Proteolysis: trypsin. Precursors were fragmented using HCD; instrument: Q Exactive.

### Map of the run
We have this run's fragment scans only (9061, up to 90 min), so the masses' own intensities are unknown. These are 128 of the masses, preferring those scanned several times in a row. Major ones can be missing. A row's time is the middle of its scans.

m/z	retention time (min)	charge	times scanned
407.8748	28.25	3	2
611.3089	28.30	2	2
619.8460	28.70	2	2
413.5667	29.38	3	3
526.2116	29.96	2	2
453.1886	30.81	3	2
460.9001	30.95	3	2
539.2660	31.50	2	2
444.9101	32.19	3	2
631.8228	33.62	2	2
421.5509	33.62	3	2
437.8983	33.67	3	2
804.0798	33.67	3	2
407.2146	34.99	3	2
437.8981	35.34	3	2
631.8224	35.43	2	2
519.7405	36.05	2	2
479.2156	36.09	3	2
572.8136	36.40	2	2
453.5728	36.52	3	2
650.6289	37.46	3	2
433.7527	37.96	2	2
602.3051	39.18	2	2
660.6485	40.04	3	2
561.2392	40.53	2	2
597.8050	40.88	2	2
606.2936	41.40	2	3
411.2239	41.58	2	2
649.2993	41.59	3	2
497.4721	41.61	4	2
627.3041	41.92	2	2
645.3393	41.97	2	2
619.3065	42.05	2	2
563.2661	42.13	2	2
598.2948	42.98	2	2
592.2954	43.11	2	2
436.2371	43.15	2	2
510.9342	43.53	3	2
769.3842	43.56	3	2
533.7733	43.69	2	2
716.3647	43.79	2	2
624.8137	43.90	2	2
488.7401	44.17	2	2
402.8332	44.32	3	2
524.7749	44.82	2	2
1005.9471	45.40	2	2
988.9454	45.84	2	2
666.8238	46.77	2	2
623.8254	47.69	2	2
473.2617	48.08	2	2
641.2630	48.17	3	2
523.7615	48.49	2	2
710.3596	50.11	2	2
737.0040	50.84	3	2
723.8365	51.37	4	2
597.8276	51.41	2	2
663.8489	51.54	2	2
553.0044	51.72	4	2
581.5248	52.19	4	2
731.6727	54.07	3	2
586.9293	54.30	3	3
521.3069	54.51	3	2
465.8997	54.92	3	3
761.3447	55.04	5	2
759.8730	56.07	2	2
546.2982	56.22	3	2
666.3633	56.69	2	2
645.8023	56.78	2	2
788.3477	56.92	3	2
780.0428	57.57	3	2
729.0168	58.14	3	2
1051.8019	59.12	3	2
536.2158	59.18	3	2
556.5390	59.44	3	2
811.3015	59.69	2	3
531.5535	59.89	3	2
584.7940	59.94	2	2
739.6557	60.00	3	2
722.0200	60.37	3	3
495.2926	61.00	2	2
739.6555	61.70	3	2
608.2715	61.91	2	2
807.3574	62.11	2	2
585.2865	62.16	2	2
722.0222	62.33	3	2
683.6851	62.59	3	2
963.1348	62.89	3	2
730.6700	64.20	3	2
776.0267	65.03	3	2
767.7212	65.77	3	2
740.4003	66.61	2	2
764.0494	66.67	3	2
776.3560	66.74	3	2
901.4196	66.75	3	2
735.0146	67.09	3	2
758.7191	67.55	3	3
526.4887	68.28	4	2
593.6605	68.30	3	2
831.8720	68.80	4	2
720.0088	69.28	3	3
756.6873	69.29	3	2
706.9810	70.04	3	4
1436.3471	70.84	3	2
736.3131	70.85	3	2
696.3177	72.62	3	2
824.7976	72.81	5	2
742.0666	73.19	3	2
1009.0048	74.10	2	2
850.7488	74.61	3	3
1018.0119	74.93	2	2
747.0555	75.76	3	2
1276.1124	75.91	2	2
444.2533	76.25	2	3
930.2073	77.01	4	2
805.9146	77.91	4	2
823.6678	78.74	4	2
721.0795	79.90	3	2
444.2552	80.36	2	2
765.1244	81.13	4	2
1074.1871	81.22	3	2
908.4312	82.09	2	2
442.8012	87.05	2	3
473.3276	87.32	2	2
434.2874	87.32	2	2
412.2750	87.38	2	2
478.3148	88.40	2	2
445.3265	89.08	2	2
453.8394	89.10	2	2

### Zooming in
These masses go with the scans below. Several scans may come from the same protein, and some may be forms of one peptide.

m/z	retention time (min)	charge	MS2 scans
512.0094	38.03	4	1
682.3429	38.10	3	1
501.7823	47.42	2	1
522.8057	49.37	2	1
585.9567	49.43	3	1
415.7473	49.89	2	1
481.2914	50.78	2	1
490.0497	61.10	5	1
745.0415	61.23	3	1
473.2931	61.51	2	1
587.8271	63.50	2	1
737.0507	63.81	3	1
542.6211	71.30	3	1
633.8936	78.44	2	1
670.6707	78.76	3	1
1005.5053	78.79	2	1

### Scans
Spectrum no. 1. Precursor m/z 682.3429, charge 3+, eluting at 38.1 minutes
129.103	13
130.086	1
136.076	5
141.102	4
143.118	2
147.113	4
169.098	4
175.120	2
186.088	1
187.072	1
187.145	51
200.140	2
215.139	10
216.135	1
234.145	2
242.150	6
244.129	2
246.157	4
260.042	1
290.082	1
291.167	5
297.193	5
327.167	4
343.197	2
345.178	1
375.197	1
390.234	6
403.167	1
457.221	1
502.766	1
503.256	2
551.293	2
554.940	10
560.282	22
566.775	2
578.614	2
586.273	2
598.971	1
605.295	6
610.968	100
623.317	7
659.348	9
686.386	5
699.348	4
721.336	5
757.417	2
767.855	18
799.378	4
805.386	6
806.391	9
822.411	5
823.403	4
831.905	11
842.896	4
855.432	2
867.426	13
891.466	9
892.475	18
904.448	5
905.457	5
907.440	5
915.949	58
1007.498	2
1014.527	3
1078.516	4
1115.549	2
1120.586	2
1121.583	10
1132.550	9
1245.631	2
ID: TLPAKC(cam)ELPMRDNEVGSK
Certainty: high
Labelled peaks:
129.103	y1-H2O
130.086	y1-NH3
147.113	y1
187.145	a2
215.139	b2
216.135	y2-H2O
234.145	y2
244.129	internal VGS
291.167	y3
297.193	internal PAK
390.234	y4
403.167	internal C(cam)EL
457.221	internal PAKC(cam)
566.775	y10 2+
578.614	y15 3+
610.968	y16 3+
623.317	y11 2+
699.348	internal PAKC(cam)EL
767.855	y13 2+
831.905	y14 2+
867.426	y15 2+
904.448	y8
905.457	y8 isotope
907.440	y16-NH3 2+
915.949	y16 2+
1132.550	y10
1245.631	y11

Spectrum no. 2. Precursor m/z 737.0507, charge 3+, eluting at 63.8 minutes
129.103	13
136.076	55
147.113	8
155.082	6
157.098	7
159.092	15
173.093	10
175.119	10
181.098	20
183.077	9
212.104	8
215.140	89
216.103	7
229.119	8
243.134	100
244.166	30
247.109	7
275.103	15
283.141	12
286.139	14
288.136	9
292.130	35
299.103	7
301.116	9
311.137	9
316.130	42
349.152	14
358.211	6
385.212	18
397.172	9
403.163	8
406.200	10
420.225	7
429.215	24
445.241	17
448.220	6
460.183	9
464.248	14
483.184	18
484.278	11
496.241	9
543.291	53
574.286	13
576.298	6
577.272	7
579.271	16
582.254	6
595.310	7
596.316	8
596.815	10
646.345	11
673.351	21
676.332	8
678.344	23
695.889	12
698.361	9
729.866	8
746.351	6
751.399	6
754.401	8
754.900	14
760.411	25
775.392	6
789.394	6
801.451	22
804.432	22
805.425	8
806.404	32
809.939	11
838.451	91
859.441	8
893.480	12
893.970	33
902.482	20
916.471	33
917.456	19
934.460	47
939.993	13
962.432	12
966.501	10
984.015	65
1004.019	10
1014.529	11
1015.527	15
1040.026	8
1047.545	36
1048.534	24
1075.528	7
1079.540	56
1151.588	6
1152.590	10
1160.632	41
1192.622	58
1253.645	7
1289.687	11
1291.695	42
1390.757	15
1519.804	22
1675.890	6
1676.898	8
ID: IEYQGVEVVLYDKVESNPK
Certainty: high
Labelled peaks:
129.103	y1-H2O
136.076	Y immonium
147.113	y1
157.098	internal GV
212.104	internal NP
215.140	a2
229.119	internal VE
243.134	b2
244.166	y2
286.139	internal GVE
292.130	internal YQ
349.152	internal YQG
358.211	y3
385.212	internal GVEV
406.200	b3
445.241	y4
448.220	internal YQGV
574.286	y5
596.815	y10 2+
646.345	y11 2+
673.351	y6
695.889	y12 2+
751.399	y13-H2O 2+
760.411	y13 2+
801.451	y7
809.939	y14 2+
838.451	y15 2+
893.480	y16-H2O 2+
893.970	y16-NH3 2+
902.482	y16 2+
916.471	y8
984.015	y17 2+
1040.026	y18-NH3 2+
1048.534	y18 2+
1079.540	y9
1192.622	y10
1291.695	y11
1390.757	y12
1519.804	y13
1675.890	y15
1676.898	y15 isotope

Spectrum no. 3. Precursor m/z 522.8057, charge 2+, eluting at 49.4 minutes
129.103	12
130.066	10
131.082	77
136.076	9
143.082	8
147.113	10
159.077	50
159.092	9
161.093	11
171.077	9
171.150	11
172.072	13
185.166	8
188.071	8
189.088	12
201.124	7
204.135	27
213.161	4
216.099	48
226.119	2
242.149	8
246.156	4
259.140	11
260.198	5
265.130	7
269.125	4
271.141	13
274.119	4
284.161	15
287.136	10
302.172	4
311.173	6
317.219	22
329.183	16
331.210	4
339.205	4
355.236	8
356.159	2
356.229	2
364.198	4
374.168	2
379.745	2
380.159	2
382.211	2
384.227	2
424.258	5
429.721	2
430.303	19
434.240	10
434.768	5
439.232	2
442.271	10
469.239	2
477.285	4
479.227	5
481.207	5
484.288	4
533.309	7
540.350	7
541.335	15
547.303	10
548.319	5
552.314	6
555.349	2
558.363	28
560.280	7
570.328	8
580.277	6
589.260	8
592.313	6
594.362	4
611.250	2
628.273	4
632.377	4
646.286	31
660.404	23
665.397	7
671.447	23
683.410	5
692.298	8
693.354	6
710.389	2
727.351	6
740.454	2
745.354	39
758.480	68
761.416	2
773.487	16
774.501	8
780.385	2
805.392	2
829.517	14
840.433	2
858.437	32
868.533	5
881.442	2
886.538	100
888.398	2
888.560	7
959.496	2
ID: SAGASIQLLGK
Certainty: high
Labelled peaks:
129.103	y1-H2O
131.082	a2
147.113	y1
159.077	b2
201.124	internal SI
204.135	y2
216.099	b3
242.149	internal IQ
259.140	a4
269.125	b4-H2O
287.136	b4
311.173	internal SIQ-H2O
317.219	y3
329.183	internal SIQ
355.236	internal IQL
356.159	b5-H2O
374.168	b5
379.745	y7 2+
430.303	y4
434.768	y9-H2O 2+
469.239	b6-H2O
541.335	y5-NH3
558.363	y5
671.447	y6
710.389	b8-H2O
758.480	y7
829.517	y8
868.533	y9-H2O
886.538	y9

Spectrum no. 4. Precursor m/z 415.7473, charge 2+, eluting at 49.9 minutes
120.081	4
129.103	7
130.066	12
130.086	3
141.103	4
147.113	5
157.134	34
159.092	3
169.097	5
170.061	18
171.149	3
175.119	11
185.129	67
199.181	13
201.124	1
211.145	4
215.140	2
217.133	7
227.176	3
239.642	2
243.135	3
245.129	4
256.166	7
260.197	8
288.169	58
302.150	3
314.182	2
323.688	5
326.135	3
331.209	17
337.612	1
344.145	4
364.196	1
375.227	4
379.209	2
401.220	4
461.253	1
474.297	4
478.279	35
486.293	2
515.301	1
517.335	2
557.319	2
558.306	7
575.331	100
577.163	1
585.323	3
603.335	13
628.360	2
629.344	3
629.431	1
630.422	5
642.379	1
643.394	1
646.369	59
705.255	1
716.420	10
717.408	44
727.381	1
ID: LAAPFGVR
Certainty: high
Labelled peaks:
120.081	F immonium
141.103	internal AP-CO
157.134	a2
169.097	internal AP
175.119	y1
185.129	b2
217.133	internal PF-CO
239.642	y4 2+
245.129	internal PF
256.166	b3
288.169	y5 2+
302.150	internal PFG
314.182	y3-NH3
323.688	y6 2+
331.209	y3
401.220	internal PFGV
461.253	y4-NH3
478.279	y4
558.306	y5-NH3
575.331	y5
629.344	y6-NH3
646.369	y6
717.408	y7
Probably co-isolated: ILEVDLK/2 at m/z 415.25, with y1 147.113, b2 227.176, y2 260.197, y3 375.227, y4 474.297, y5 603.335, y6 716.420

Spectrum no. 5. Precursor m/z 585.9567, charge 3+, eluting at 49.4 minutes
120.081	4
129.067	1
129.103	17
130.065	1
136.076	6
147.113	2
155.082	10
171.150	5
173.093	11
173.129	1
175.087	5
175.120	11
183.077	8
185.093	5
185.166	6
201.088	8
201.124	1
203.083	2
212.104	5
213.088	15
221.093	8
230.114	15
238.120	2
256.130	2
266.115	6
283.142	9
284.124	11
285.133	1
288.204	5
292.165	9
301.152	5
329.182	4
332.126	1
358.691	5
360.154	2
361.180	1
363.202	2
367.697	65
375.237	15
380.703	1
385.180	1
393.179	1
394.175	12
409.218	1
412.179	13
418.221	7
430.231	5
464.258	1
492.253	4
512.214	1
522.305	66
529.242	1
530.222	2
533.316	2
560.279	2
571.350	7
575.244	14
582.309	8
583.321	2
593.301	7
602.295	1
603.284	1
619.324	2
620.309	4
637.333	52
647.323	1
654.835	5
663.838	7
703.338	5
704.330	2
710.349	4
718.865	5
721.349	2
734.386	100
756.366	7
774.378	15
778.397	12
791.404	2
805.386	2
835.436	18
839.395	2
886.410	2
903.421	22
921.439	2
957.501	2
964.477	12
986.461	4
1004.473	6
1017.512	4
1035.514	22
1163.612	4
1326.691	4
ID: EATQYKAETPDFSIR
Certainty: high
Labelled peaks:
120.081	F immonium
136.076	Y immonium
173.093	a2
173.129	internal SI-CO
175.120	y1
183.077	b2-H2O
185.093	internal PD-CO
201.088	b2
201.124	internal SI
212.104	internal TQ-H2O
213.088	internal PD
230.114	internal TQ
283.142	internal ATQ-H2O
284.124	b3-H2O
288.204	y2
292.165	internal YK
301.152	internal ATQ
329.182	internal KAE
358.691	y6-H2O 2+
360.154	internal PDF
361.180	b6 2+
363.202	internal YKA
367.697	y6 2+
375.237	y3
393.179	internal TQY
409.218	y7-H2O 2+
418.221	y7 2+
430.231	internal KAET
522.305	y4
575.244	b5-H2O
582.309	y10 2+
619.324	y5-H2O
620.309	y5-NH3
637.333	y5
654.835	y11-H2O 2+
663.838	y11 2+
703.338	b6-H2O
704.330	b6-NH3
718.865	y12-H2O 2+
721.349	b6
734.386	y6
774.378	b7-H2O
778.397	y13 2+
835.436	y7
903.421	b8-H2O
921.439	b8
964.477	y8
1004.473	b9-H2O
1017.512	y9-H2O
1035.514	y9
1163.612	y10

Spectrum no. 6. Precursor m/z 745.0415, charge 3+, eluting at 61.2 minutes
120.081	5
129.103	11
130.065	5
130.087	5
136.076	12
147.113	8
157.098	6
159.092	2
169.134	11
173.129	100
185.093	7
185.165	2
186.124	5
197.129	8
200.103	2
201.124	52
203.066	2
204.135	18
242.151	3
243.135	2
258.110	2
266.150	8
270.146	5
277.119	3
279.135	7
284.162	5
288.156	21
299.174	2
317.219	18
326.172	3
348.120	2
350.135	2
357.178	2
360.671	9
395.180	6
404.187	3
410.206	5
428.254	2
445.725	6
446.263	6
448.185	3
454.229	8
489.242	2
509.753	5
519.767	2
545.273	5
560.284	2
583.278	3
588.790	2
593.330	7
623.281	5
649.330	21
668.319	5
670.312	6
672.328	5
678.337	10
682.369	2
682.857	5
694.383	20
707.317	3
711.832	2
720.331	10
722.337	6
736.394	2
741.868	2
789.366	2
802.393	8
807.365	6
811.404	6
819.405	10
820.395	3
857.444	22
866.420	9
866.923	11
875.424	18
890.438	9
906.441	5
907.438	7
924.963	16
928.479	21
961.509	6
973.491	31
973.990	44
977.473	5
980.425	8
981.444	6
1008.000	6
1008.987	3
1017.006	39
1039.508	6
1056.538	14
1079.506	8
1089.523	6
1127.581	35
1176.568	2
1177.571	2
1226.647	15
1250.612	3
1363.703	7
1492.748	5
ID: SLSPVEQEHVAQAYTFELGK
Certainty: high
Labelled peaks:
120.081	F immonium
129.103	y1-H2O
130.087	y1-NH3
136.076	Y immonium
147.113	y1
157.098	internal SP-CO
169.134	internal PV-CO
173.129	a2
185.093	internal SP
186.124	y2-H2O
197.129	internal PV
200.103	internal AQ
201.124	b2
204.135	y2
243.135	internal EL
258.110	internal EQ
266.150	internal SPV-H2O
270.146	b3-H2O
277.119	internal FE
284.162	internal SPV
288.156	b3
299.174	internal VAQ
317.219	y3
326.172	internal PVE
357.178	internal VEQ
428.254	y4-H2O
446.263	y4
454.229	internal PVEQ
519.767	y9-H2O 2+
583.278	internal PVEQE
593.330	y5
649.330	y17 3+
678.337	y18 3+
694.383	y6
720.331	internal PVEQEH
802.393	y14-NH3 2+
857.444	y7
866.420	y15-H2O 2+
866.923	y15-NH3 2+
875.424	y15 2+
924.963	y16 2+
928.479	y8
973.491	y17 2+
973.990	y17 2+ isotope
1008.000	y18-H2O 2+
1017.006	y18 2+
1039.508	y9-NH3
1056.538	y9
1089.523	b10-NH3
1127.581	y10
1226.647	y11
1363.703	y12
1492.748	y13

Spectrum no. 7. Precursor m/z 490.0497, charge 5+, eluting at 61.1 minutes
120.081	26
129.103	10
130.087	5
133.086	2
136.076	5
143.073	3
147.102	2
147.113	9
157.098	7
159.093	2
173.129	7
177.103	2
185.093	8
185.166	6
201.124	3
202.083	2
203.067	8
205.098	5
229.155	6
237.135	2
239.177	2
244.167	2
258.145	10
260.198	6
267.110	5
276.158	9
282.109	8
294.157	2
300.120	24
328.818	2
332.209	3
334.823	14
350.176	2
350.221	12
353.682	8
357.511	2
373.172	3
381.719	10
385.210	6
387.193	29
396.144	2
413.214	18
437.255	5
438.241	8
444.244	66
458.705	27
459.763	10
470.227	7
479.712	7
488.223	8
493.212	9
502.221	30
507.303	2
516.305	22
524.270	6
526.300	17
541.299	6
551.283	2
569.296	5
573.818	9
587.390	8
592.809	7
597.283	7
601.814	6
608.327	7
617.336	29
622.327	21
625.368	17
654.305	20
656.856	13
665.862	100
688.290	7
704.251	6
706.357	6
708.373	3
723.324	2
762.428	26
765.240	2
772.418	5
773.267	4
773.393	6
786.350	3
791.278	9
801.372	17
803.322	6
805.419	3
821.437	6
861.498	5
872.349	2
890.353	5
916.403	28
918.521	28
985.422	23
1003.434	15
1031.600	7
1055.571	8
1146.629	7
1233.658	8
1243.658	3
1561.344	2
ID: IVHSC(cam)GFDSIPSDLGVHVLHEK
Certainty: high
Labelled peaks:
120.081	F immonium
129.103	y1-H2O
130.087	y1-NH3
147.113	y1
157.098	internal GV
173.129	internal SI-CO
177.103	internal GF-CO
185.093	internal PS
185.166	a2
201.124	internal SI
203.067	internal DS
205.098	internal GF
237.135	internal VH
258.145	y2-H2O
267.110	internal HE
276.158	y2
282.109	internal PSD-H2O
294.157	internal GVH
300.120	internal PSD
332.209	b3-H2O
350.221	b3
373.172	internal SDLG
381.719	y6 2+
385.210	internal SIPS
413.214	y3
437.255	b4
444.244	y12 3+
458.705	b8 2+
459.763	y8 2+
470.227	internal PSDLG
493.212	b9-H2O 2+
502.221	b9 2+
507.303	y9-H2O 2+
516.305	y9 2+
526.300	y4
569.296	internal PSDLGV
573.818	y10 2+
597.283	b5
608.327	y11-H2O 2+
617.336	y11 2+
625.368	y5
654.305	b6
656.856	y12-H2O 2+
665.862	y12 2+
762.428	y6
801.372	b7
861.498	y7
916.403	b8
918.521	y8
985.422	b9-H2O
1003.434	b9
1031.600	y9
1146.629	y10
1233.658	y11

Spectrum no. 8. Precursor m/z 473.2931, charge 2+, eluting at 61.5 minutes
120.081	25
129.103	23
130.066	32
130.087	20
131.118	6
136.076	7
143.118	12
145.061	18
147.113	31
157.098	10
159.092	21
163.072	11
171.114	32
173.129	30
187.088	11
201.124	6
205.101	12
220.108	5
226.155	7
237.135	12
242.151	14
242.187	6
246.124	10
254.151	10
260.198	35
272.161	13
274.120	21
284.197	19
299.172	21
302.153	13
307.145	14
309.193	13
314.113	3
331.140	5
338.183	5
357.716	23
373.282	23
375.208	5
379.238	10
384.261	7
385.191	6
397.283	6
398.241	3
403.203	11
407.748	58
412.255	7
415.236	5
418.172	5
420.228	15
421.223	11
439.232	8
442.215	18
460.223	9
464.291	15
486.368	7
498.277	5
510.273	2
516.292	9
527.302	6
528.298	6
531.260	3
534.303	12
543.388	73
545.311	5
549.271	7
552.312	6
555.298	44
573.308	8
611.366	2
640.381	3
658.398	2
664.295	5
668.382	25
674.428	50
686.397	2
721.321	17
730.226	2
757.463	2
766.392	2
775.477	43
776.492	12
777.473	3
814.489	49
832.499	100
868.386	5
ID: LGTMGLILK
Certainty: high
Labelled peaks:
129.103	y1-H2O
130.087	y1-NH3
143.118	a2
147.113	y1
171.114	b2
242.187	y2-H2O
254.151	b3-H2O
260.198	y2
272.161	b3
284.197	internal GLI
302.153	internal MGL
373.282	y3
375.208	a4
379.238	y7-H2O 2+
385.191	b4-H2O
397.283	internal GLIL
403.203	b4
407.748	y8-H2O 2+
415.236	internal MGLI
442.215	b5-H2O
460.223	b5
464.291	precursor-H2O 2+
486.368	y4
543.388	y5
545.311	a6
555.298	b6-H2O
573.308	b6
658.398	a7
668.382	b7-H2O
674.428	y6
686.397	b7
757.463	y7-H2O
775.477	y7
814.489	y8-H2O
832.499	y8

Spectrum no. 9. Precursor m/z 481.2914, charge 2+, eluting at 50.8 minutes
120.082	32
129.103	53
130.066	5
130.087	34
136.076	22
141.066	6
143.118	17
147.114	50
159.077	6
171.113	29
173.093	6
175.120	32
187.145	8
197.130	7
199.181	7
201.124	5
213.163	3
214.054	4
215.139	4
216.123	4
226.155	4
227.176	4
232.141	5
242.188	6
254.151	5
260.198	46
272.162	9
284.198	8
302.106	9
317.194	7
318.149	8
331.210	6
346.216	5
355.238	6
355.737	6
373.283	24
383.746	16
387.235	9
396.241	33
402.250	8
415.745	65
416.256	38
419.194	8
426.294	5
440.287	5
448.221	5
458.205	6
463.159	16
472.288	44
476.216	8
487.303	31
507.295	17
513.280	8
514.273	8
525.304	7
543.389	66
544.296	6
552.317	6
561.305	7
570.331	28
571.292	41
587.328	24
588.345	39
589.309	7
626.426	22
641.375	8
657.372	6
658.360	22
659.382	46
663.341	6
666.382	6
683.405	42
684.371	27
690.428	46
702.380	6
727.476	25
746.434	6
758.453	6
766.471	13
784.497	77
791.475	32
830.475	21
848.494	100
Against scan 8, this peptide measures about 16.00 Da heavier. Recurring here: scan 8's b2, b3, y1, y2, y3 and y5. Shifted by that mass: that scan's b4 to 419.194, b5 to 476.216, b6 to 589.309, y6 to 690.428, y7 to 791.475.
ID: LGTM(ox)GLILK
Certainty: high
Labelled peaks:
129.103	y1-H2O
130.087	y1-NH3
141.066	internal GT-H2O
143.118	a2
147.114	y1
159.077	internal GT
171.113	b2
199.181	internal LI-CO
227.176	internal LI
242.188	y2-H2O
254.151	b3-H2O
260.198	y2
272.162	b3
284.198	internal GLI
318.149	internal M(ox)GL
373.283	y3
387.235	y7-H2O 2+
396.241	y7 2+
415.745	y8-H2O 2+
419.194	b4
448.221	a5
458.205	b5-H2O
472.288	precursor-H2O 2+
476.216	b5
525.304	b6-CH4SO
543.389	y5
561.305	a6
571.292	b6-H2O
589.309	b6
626.426	y6-CH4SO
690.428	y6
727.476	y7-CH4SO
784.497	y8-CH4SO
791.475	y7
848.494	y8

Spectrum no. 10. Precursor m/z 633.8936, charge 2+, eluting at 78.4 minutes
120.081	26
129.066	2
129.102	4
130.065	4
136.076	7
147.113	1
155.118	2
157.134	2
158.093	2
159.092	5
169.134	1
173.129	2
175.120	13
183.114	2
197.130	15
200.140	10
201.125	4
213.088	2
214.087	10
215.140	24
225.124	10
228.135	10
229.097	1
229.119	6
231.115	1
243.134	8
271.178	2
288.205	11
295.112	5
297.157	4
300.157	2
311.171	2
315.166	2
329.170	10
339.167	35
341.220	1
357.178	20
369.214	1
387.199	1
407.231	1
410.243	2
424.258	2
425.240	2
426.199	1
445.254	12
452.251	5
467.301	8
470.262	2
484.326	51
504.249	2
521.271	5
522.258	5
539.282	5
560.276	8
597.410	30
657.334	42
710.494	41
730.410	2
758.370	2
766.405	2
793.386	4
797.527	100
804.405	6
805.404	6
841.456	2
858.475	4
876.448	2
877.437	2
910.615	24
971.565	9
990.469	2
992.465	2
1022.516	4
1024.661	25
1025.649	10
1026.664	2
ID: EINLSLIPVIR
Certainty: high
Labelled peaks:
158.093	y1-NH3
169.134	internal PV-CO
173.129	internal LS-CO
175.120	y1
183.114	internal LS-H2O
197.130	internal PV
200.140	internal IN-CO
201.125	internal LS
215.140	a2
225.124	b2-H2O
228.135	internal IN
243.134	b2
271.178	y2-NH3
288.205	y2
297.157	internal NLS-H2O
315.166	internal NLS
339.167	b3-H2O
341.220	internal INL
357.178	b3
452.251	b4-H2O
467.301	y4-NH3
470.262	b4
484.326	y4
539.282	b5-H2O
597.410	y5
710.494	y6
797.527	y7
910.615	y8
1024.661	y9

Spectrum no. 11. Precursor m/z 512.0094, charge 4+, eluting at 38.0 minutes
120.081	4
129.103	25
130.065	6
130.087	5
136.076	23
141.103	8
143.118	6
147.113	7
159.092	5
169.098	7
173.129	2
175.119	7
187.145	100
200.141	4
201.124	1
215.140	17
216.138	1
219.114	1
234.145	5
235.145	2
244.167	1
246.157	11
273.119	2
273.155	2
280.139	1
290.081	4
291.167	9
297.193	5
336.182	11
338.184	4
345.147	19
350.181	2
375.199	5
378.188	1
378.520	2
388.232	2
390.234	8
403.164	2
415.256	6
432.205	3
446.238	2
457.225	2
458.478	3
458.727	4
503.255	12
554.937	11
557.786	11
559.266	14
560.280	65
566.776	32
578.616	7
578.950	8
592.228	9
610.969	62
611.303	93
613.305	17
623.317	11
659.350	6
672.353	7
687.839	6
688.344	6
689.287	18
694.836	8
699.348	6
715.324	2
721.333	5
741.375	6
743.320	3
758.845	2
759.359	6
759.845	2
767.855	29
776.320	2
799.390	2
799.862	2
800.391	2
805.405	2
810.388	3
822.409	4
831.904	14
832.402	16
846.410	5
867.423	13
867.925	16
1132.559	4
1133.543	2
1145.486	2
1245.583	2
Same neutral mass as scan 1, in a different charge state and at about the same time. Shared peaks include that scan's y4, y10 2+, y11 2+, y13 2+, y14 2+, y15 2+, y15 3+ and y16 3+.
ID: TLPAKC(cam)ELPMRDNEVGSK
Certainty: high
Labelled peaks:
129.103	y1-H2O
130.087	y1-NH3
147.113	y1
187.145	a2
215.140	b2
234.145	y2
273.155	y3-H2O
291.167	y3
297.193	internal PAK
336.182	b6 2+
378.188	y10 3+
390.234	y4
403.164	internal C(cam)EL
457.225	internal PAKC(cam)
458.478	y16 4+
458.727	y16 4+ isotope
554.937	y14 3+
566.776	y10 2+
578.616	y15 3+
578.950	y15 3+ isotope
610.969	y16 3+
611.303	y16 3+ isotope
623.317	y11 2+
687.839	y12 2+
688.344	y12 2+ isotope
699.348	internal PAKC(cam)EL
743.320	internal PMRDNE
758.845	y13-H2O 2+
767.855	y13 2+
831.904	y14 2+
832.402	y14 2+ isotope
867.423	y15 2+
867.925	y15 2+ isotope

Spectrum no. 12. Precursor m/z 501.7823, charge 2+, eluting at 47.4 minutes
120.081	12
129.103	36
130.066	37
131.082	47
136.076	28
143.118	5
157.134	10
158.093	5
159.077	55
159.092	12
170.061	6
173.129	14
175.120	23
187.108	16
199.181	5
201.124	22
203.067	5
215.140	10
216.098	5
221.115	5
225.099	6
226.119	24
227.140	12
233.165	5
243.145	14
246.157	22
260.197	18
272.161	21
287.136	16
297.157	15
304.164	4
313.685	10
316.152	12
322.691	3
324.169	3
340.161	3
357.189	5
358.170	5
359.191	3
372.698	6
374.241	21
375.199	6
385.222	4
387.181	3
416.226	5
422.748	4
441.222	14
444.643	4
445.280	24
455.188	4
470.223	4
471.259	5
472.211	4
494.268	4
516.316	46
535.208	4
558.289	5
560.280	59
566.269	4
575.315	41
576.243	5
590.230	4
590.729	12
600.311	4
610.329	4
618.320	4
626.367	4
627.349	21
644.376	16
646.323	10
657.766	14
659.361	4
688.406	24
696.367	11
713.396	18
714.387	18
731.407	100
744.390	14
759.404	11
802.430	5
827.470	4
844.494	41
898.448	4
ID: SALSQAANKL
Certainty: high
Labelled peaks:
131.082	a2
159.077	b2
260.197	y2
272.161	b3
287.136	internal SQA
322.691	y6 2+
358.170	internal SQAA
359.191	b4
374.241	y3
385.222	internal AANK
422.748	y8 2+
445.280	y4
470.223	b5-NH3
516.316	y5
558.289	b6
627.349	y6-NH3
644.376	y6
713.396	y7-H2O
714.387	y7-NH3
731.407	y7
827.470	y8-NH3
844.494	y8

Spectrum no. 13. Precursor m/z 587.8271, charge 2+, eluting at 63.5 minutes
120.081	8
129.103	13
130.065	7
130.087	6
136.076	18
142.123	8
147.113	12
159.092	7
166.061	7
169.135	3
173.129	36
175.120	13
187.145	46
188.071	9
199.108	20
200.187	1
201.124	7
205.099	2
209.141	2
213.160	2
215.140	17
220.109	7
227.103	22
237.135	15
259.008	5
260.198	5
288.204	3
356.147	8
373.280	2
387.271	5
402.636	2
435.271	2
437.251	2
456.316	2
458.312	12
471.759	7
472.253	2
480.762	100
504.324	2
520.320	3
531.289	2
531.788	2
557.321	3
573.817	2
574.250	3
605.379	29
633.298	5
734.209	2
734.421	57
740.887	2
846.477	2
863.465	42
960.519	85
ID: LTPEEFAVLR
Certainty: high
Labelled peaks:
120.081	F immonium
175.120	y1
187.145	a2
199.108	internal TP
213.160	internal VL
215.140	b2
227.103	internal PE
288.204	y2
356.147	internal PEE
387.271	y3
458.312	y4
471.759	y8-H2O 2+
472.253	y8-NH3 2+
480.762	y8 2+
531.289	y9 2+
531.788	y9 2+ isotope
574.250	internal PEEFA
605.379	y5
734.421	y6
863.465	y7
960.519	y8

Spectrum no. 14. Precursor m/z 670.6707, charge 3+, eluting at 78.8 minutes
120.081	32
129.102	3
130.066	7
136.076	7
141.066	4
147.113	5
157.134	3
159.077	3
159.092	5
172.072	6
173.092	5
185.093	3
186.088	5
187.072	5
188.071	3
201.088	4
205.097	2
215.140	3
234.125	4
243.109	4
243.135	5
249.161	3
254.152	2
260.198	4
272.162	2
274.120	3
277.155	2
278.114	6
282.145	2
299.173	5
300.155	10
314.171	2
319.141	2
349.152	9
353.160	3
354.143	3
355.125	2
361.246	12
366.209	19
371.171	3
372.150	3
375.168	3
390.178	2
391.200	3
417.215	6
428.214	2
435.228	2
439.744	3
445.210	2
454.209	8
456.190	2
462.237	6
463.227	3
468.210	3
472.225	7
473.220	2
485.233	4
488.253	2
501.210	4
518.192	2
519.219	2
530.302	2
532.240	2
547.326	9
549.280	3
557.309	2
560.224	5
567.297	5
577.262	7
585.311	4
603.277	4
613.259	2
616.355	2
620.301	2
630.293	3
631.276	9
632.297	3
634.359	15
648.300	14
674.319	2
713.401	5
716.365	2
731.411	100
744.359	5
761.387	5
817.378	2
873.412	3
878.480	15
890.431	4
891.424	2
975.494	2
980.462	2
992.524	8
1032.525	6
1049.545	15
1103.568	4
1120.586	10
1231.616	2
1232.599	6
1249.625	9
ID: ADLYNAIEAGNFPSWTLK
Certainty: high
Labelled peaks:
120.081	F immonium
129.102	y1-H2O
136.076	Y immonium
147.113	y1
159.077	a2
159.092	W immonium
172.072	internal GN
173.092	internal EA-CO
185.093	internal PS
186.088	internal NA
187.072	b2
201.088	internal EA
215.140	internal TL
243.109	internal AGN
243.135	internal IE
249.161	internal LY-CO
260.198	y2
272.162	a3
274.120	internal SW
277.155	internal LY
278.114	internal YN
282.145	b3-H2O
299.173	internal NAI
300.155	b3
314.171	internal AIE
319.141	internal GNF
349.152	internal YNA
353.160	internal PSW-H2O
361.246	y3
366.209	y6 2+
371.171	internal PSW
372.150	internal EAGN
375.168	internal SWT
390.178	internal AGNF
391.200	internal LYN
428.214	internal NAIE
439.744	y7 2+
445.210	b4-H2O
462.237	internal LYNA
488.253	y8-NH3 2+
530.302	y4-NH3
547.326	y4
577.262	b5
620.301	a6
630.293	b6-H2O
631.276	b6-NH3
634.359	y5
648.300	b6
713.401	y6-H2O
731.411	y6
744.359	b7-NH3
761.387	b7
878.480	y7
890.431	b8
975.494	y8-NH3
992.524	y8
1032.525	y9-NH3
1049.545	y9
1120.586	y10
1231.616	y11-H2O
1232.599	y11-NH3
1249.625	y11

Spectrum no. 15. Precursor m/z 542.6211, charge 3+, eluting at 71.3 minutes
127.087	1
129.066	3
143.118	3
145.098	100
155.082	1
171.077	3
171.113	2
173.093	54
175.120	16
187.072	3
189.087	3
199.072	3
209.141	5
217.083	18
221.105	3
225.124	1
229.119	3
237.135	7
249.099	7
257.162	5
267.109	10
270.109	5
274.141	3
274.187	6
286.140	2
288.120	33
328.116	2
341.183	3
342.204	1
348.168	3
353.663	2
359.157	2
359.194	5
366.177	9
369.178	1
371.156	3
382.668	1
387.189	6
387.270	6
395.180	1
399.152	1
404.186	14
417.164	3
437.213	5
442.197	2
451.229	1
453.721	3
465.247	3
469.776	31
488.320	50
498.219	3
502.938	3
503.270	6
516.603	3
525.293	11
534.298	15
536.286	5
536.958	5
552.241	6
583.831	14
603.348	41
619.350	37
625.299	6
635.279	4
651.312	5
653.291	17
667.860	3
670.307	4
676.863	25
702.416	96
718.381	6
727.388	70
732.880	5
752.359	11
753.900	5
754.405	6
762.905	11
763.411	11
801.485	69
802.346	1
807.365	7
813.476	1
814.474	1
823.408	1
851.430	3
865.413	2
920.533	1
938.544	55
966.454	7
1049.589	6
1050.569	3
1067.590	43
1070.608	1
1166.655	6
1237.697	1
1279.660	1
ID: TATDAVEHVVDTIVR
Certainty: high
Labelled peaks:
143.118	internal AV-CO
145.098	a2
155.082	b2-H2O
171.113	internal AV
173.093	b2
175.120	y1
187.072	internal DA
189.087	internal TD-CO
199.072	internal TD-H2O
209.141	internal HV-CO
217.083	internal TD
229.119	internal VE
237.135	internal HV
249.099	internal EH-H2O
257.162	y2-NH3
267.109	internal EH
270.109	internal ATD-H2O
274.141	b3
274.187	y2
286.140	internal DAV
288.120	internal ATD
348.168	internal VEH-H2O
359.157	internal ATDA
366.177	internal VEH
371.156	b4-H2O
387.189	internal TDAV
387.270	y3
404.186	b8-H2O 2+
437.213	internal AVEH
442.197	b5-H2O
451.229	internal HVVD
453.721	b9-H2O 2+
465.247	internal VEHV
469.776	y8 2+
488.320	y4
525.293	y9-H2O 2+
534.298	y9 2+
583.831	y10 2+
603.348	y5
619.350	y11 2+
667.860	y12-H2O 2+
670.307	b7-H2O
676.863	y12 2+
702.416	y6
718.381	y13-H2O 2+
727.388	y13 2+
753.900	y14-H2O 2+
754.405	y14-H2O 2+ isotope
762.905	y14 2+
763.411	y14 2+ isotope
801.485	y7
807.365	b8-H2O
920.533	y8-H2O
938.544	y8
1050.569	y9-NH3
1067.590	y9
1166.655	y10
1237.697	y11

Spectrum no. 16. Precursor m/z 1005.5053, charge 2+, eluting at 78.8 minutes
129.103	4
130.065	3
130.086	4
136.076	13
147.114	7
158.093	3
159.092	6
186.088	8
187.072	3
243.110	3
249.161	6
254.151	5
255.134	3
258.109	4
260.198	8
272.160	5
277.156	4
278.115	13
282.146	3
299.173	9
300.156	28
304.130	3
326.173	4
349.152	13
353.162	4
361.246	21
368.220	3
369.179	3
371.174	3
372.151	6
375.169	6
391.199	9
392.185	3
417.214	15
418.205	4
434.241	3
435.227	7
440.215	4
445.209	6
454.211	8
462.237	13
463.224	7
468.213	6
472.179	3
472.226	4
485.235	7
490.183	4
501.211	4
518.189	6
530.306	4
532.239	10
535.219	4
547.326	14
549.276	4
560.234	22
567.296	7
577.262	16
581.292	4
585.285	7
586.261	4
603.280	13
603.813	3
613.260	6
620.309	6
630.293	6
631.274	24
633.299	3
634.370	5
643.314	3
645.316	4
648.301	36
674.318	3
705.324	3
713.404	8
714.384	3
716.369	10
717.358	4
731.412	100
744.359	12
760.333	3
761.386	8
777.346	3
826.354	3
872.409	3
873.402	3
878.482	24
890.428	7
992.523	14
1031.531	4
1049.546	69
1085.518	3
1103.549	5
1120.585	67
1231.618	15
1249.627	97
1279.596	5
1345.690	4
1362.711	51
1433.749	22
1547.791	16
Same neutral mass as scan 14, at another charge and at about the same time. Shared peaks include scan 14's y3, y4, y6, y7, y8, y9, y10 and y11.
ID: ADLYNAIEAGNFPSWTLK
Certainty: high
Labelled peaks:
129.103	y1-H2O
130.086	y1-NH3
136.076	Y immonium
147.114	y1
158.093	internal NA-CO
159.092	W immonium
186.088	internal NA
187.072	b2
243.110	internal AGN
249.161	internal LY-CO
258.109	internal EAG
260.198	y2
272.160	a3
277.156	internal LY
278.115	internal YN
282.146	b3-H2O
299.173	internal NAI
300.156	b3
349.152	internal YNA
353.162	internal PSW-H2O
361.246	y3
371.174	internal PSW
372.151	internal EAGN
375.169	internal SWT
391.199	internal LYN
392.185	internal DLY
435.227	a4
445.209	b4-H2O
462.237	internal LYNA
463.224	b4
547.326	y4
560.234	b5-NH3
577.262	b5
620.309	a6
630.293	b6-H2O
631.274	b6-NH3
648.301	b6
713.404	y6-H2O
714.384	y6-NH3
731.412	y6
744.359	b7-NH3
761.386	b7
873.402	b8-NH3
878.482	y7
890.428	b8
992.523	y8
1031.531	y9-H2O
1049.546	y9
1103.549	y10-NH3
1120.585	y10
1231.618	y11-H2O
1249.627	y11
1279.596	b12
1345.690	y12-NH3
1362.711	y12
1433.749	y13
1547.791	y14

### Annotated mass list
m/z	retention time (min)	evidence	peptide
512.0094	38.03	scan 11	TLPAKC(cam)ELPMRDNEVGSK
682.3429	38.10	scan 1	TLPAKC(cam)ELPMRDNEVGSK
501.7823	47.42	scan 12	SALSQAANKL
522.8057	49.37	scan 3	SAGASIQLLGK
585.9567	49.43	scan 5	EATQYKAETPDFSIR
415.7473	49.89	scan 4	LAAPFGVR
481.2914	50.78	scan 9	LGTM(ox)GLILK
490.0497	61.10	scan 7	IVHSC(cam)GFDSIPSDLGVHVLHEK
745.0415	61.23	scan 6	SLSPVEQEHVAQAYTFELGK
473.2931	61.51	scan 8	LGTMGLILK
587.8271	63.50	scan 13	LTPEEFAVLR
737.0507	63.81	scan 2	IEYQGVEVVLYDKVESNPK
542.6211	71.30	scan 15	TATDAVEHVVDTIVR
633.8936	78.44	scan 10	EINLSLIPVIR
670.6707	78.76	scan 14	ADLYNAIEAGNFPSWTLK
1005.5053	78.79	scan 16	ADLYNAIEAGNFPSWTLK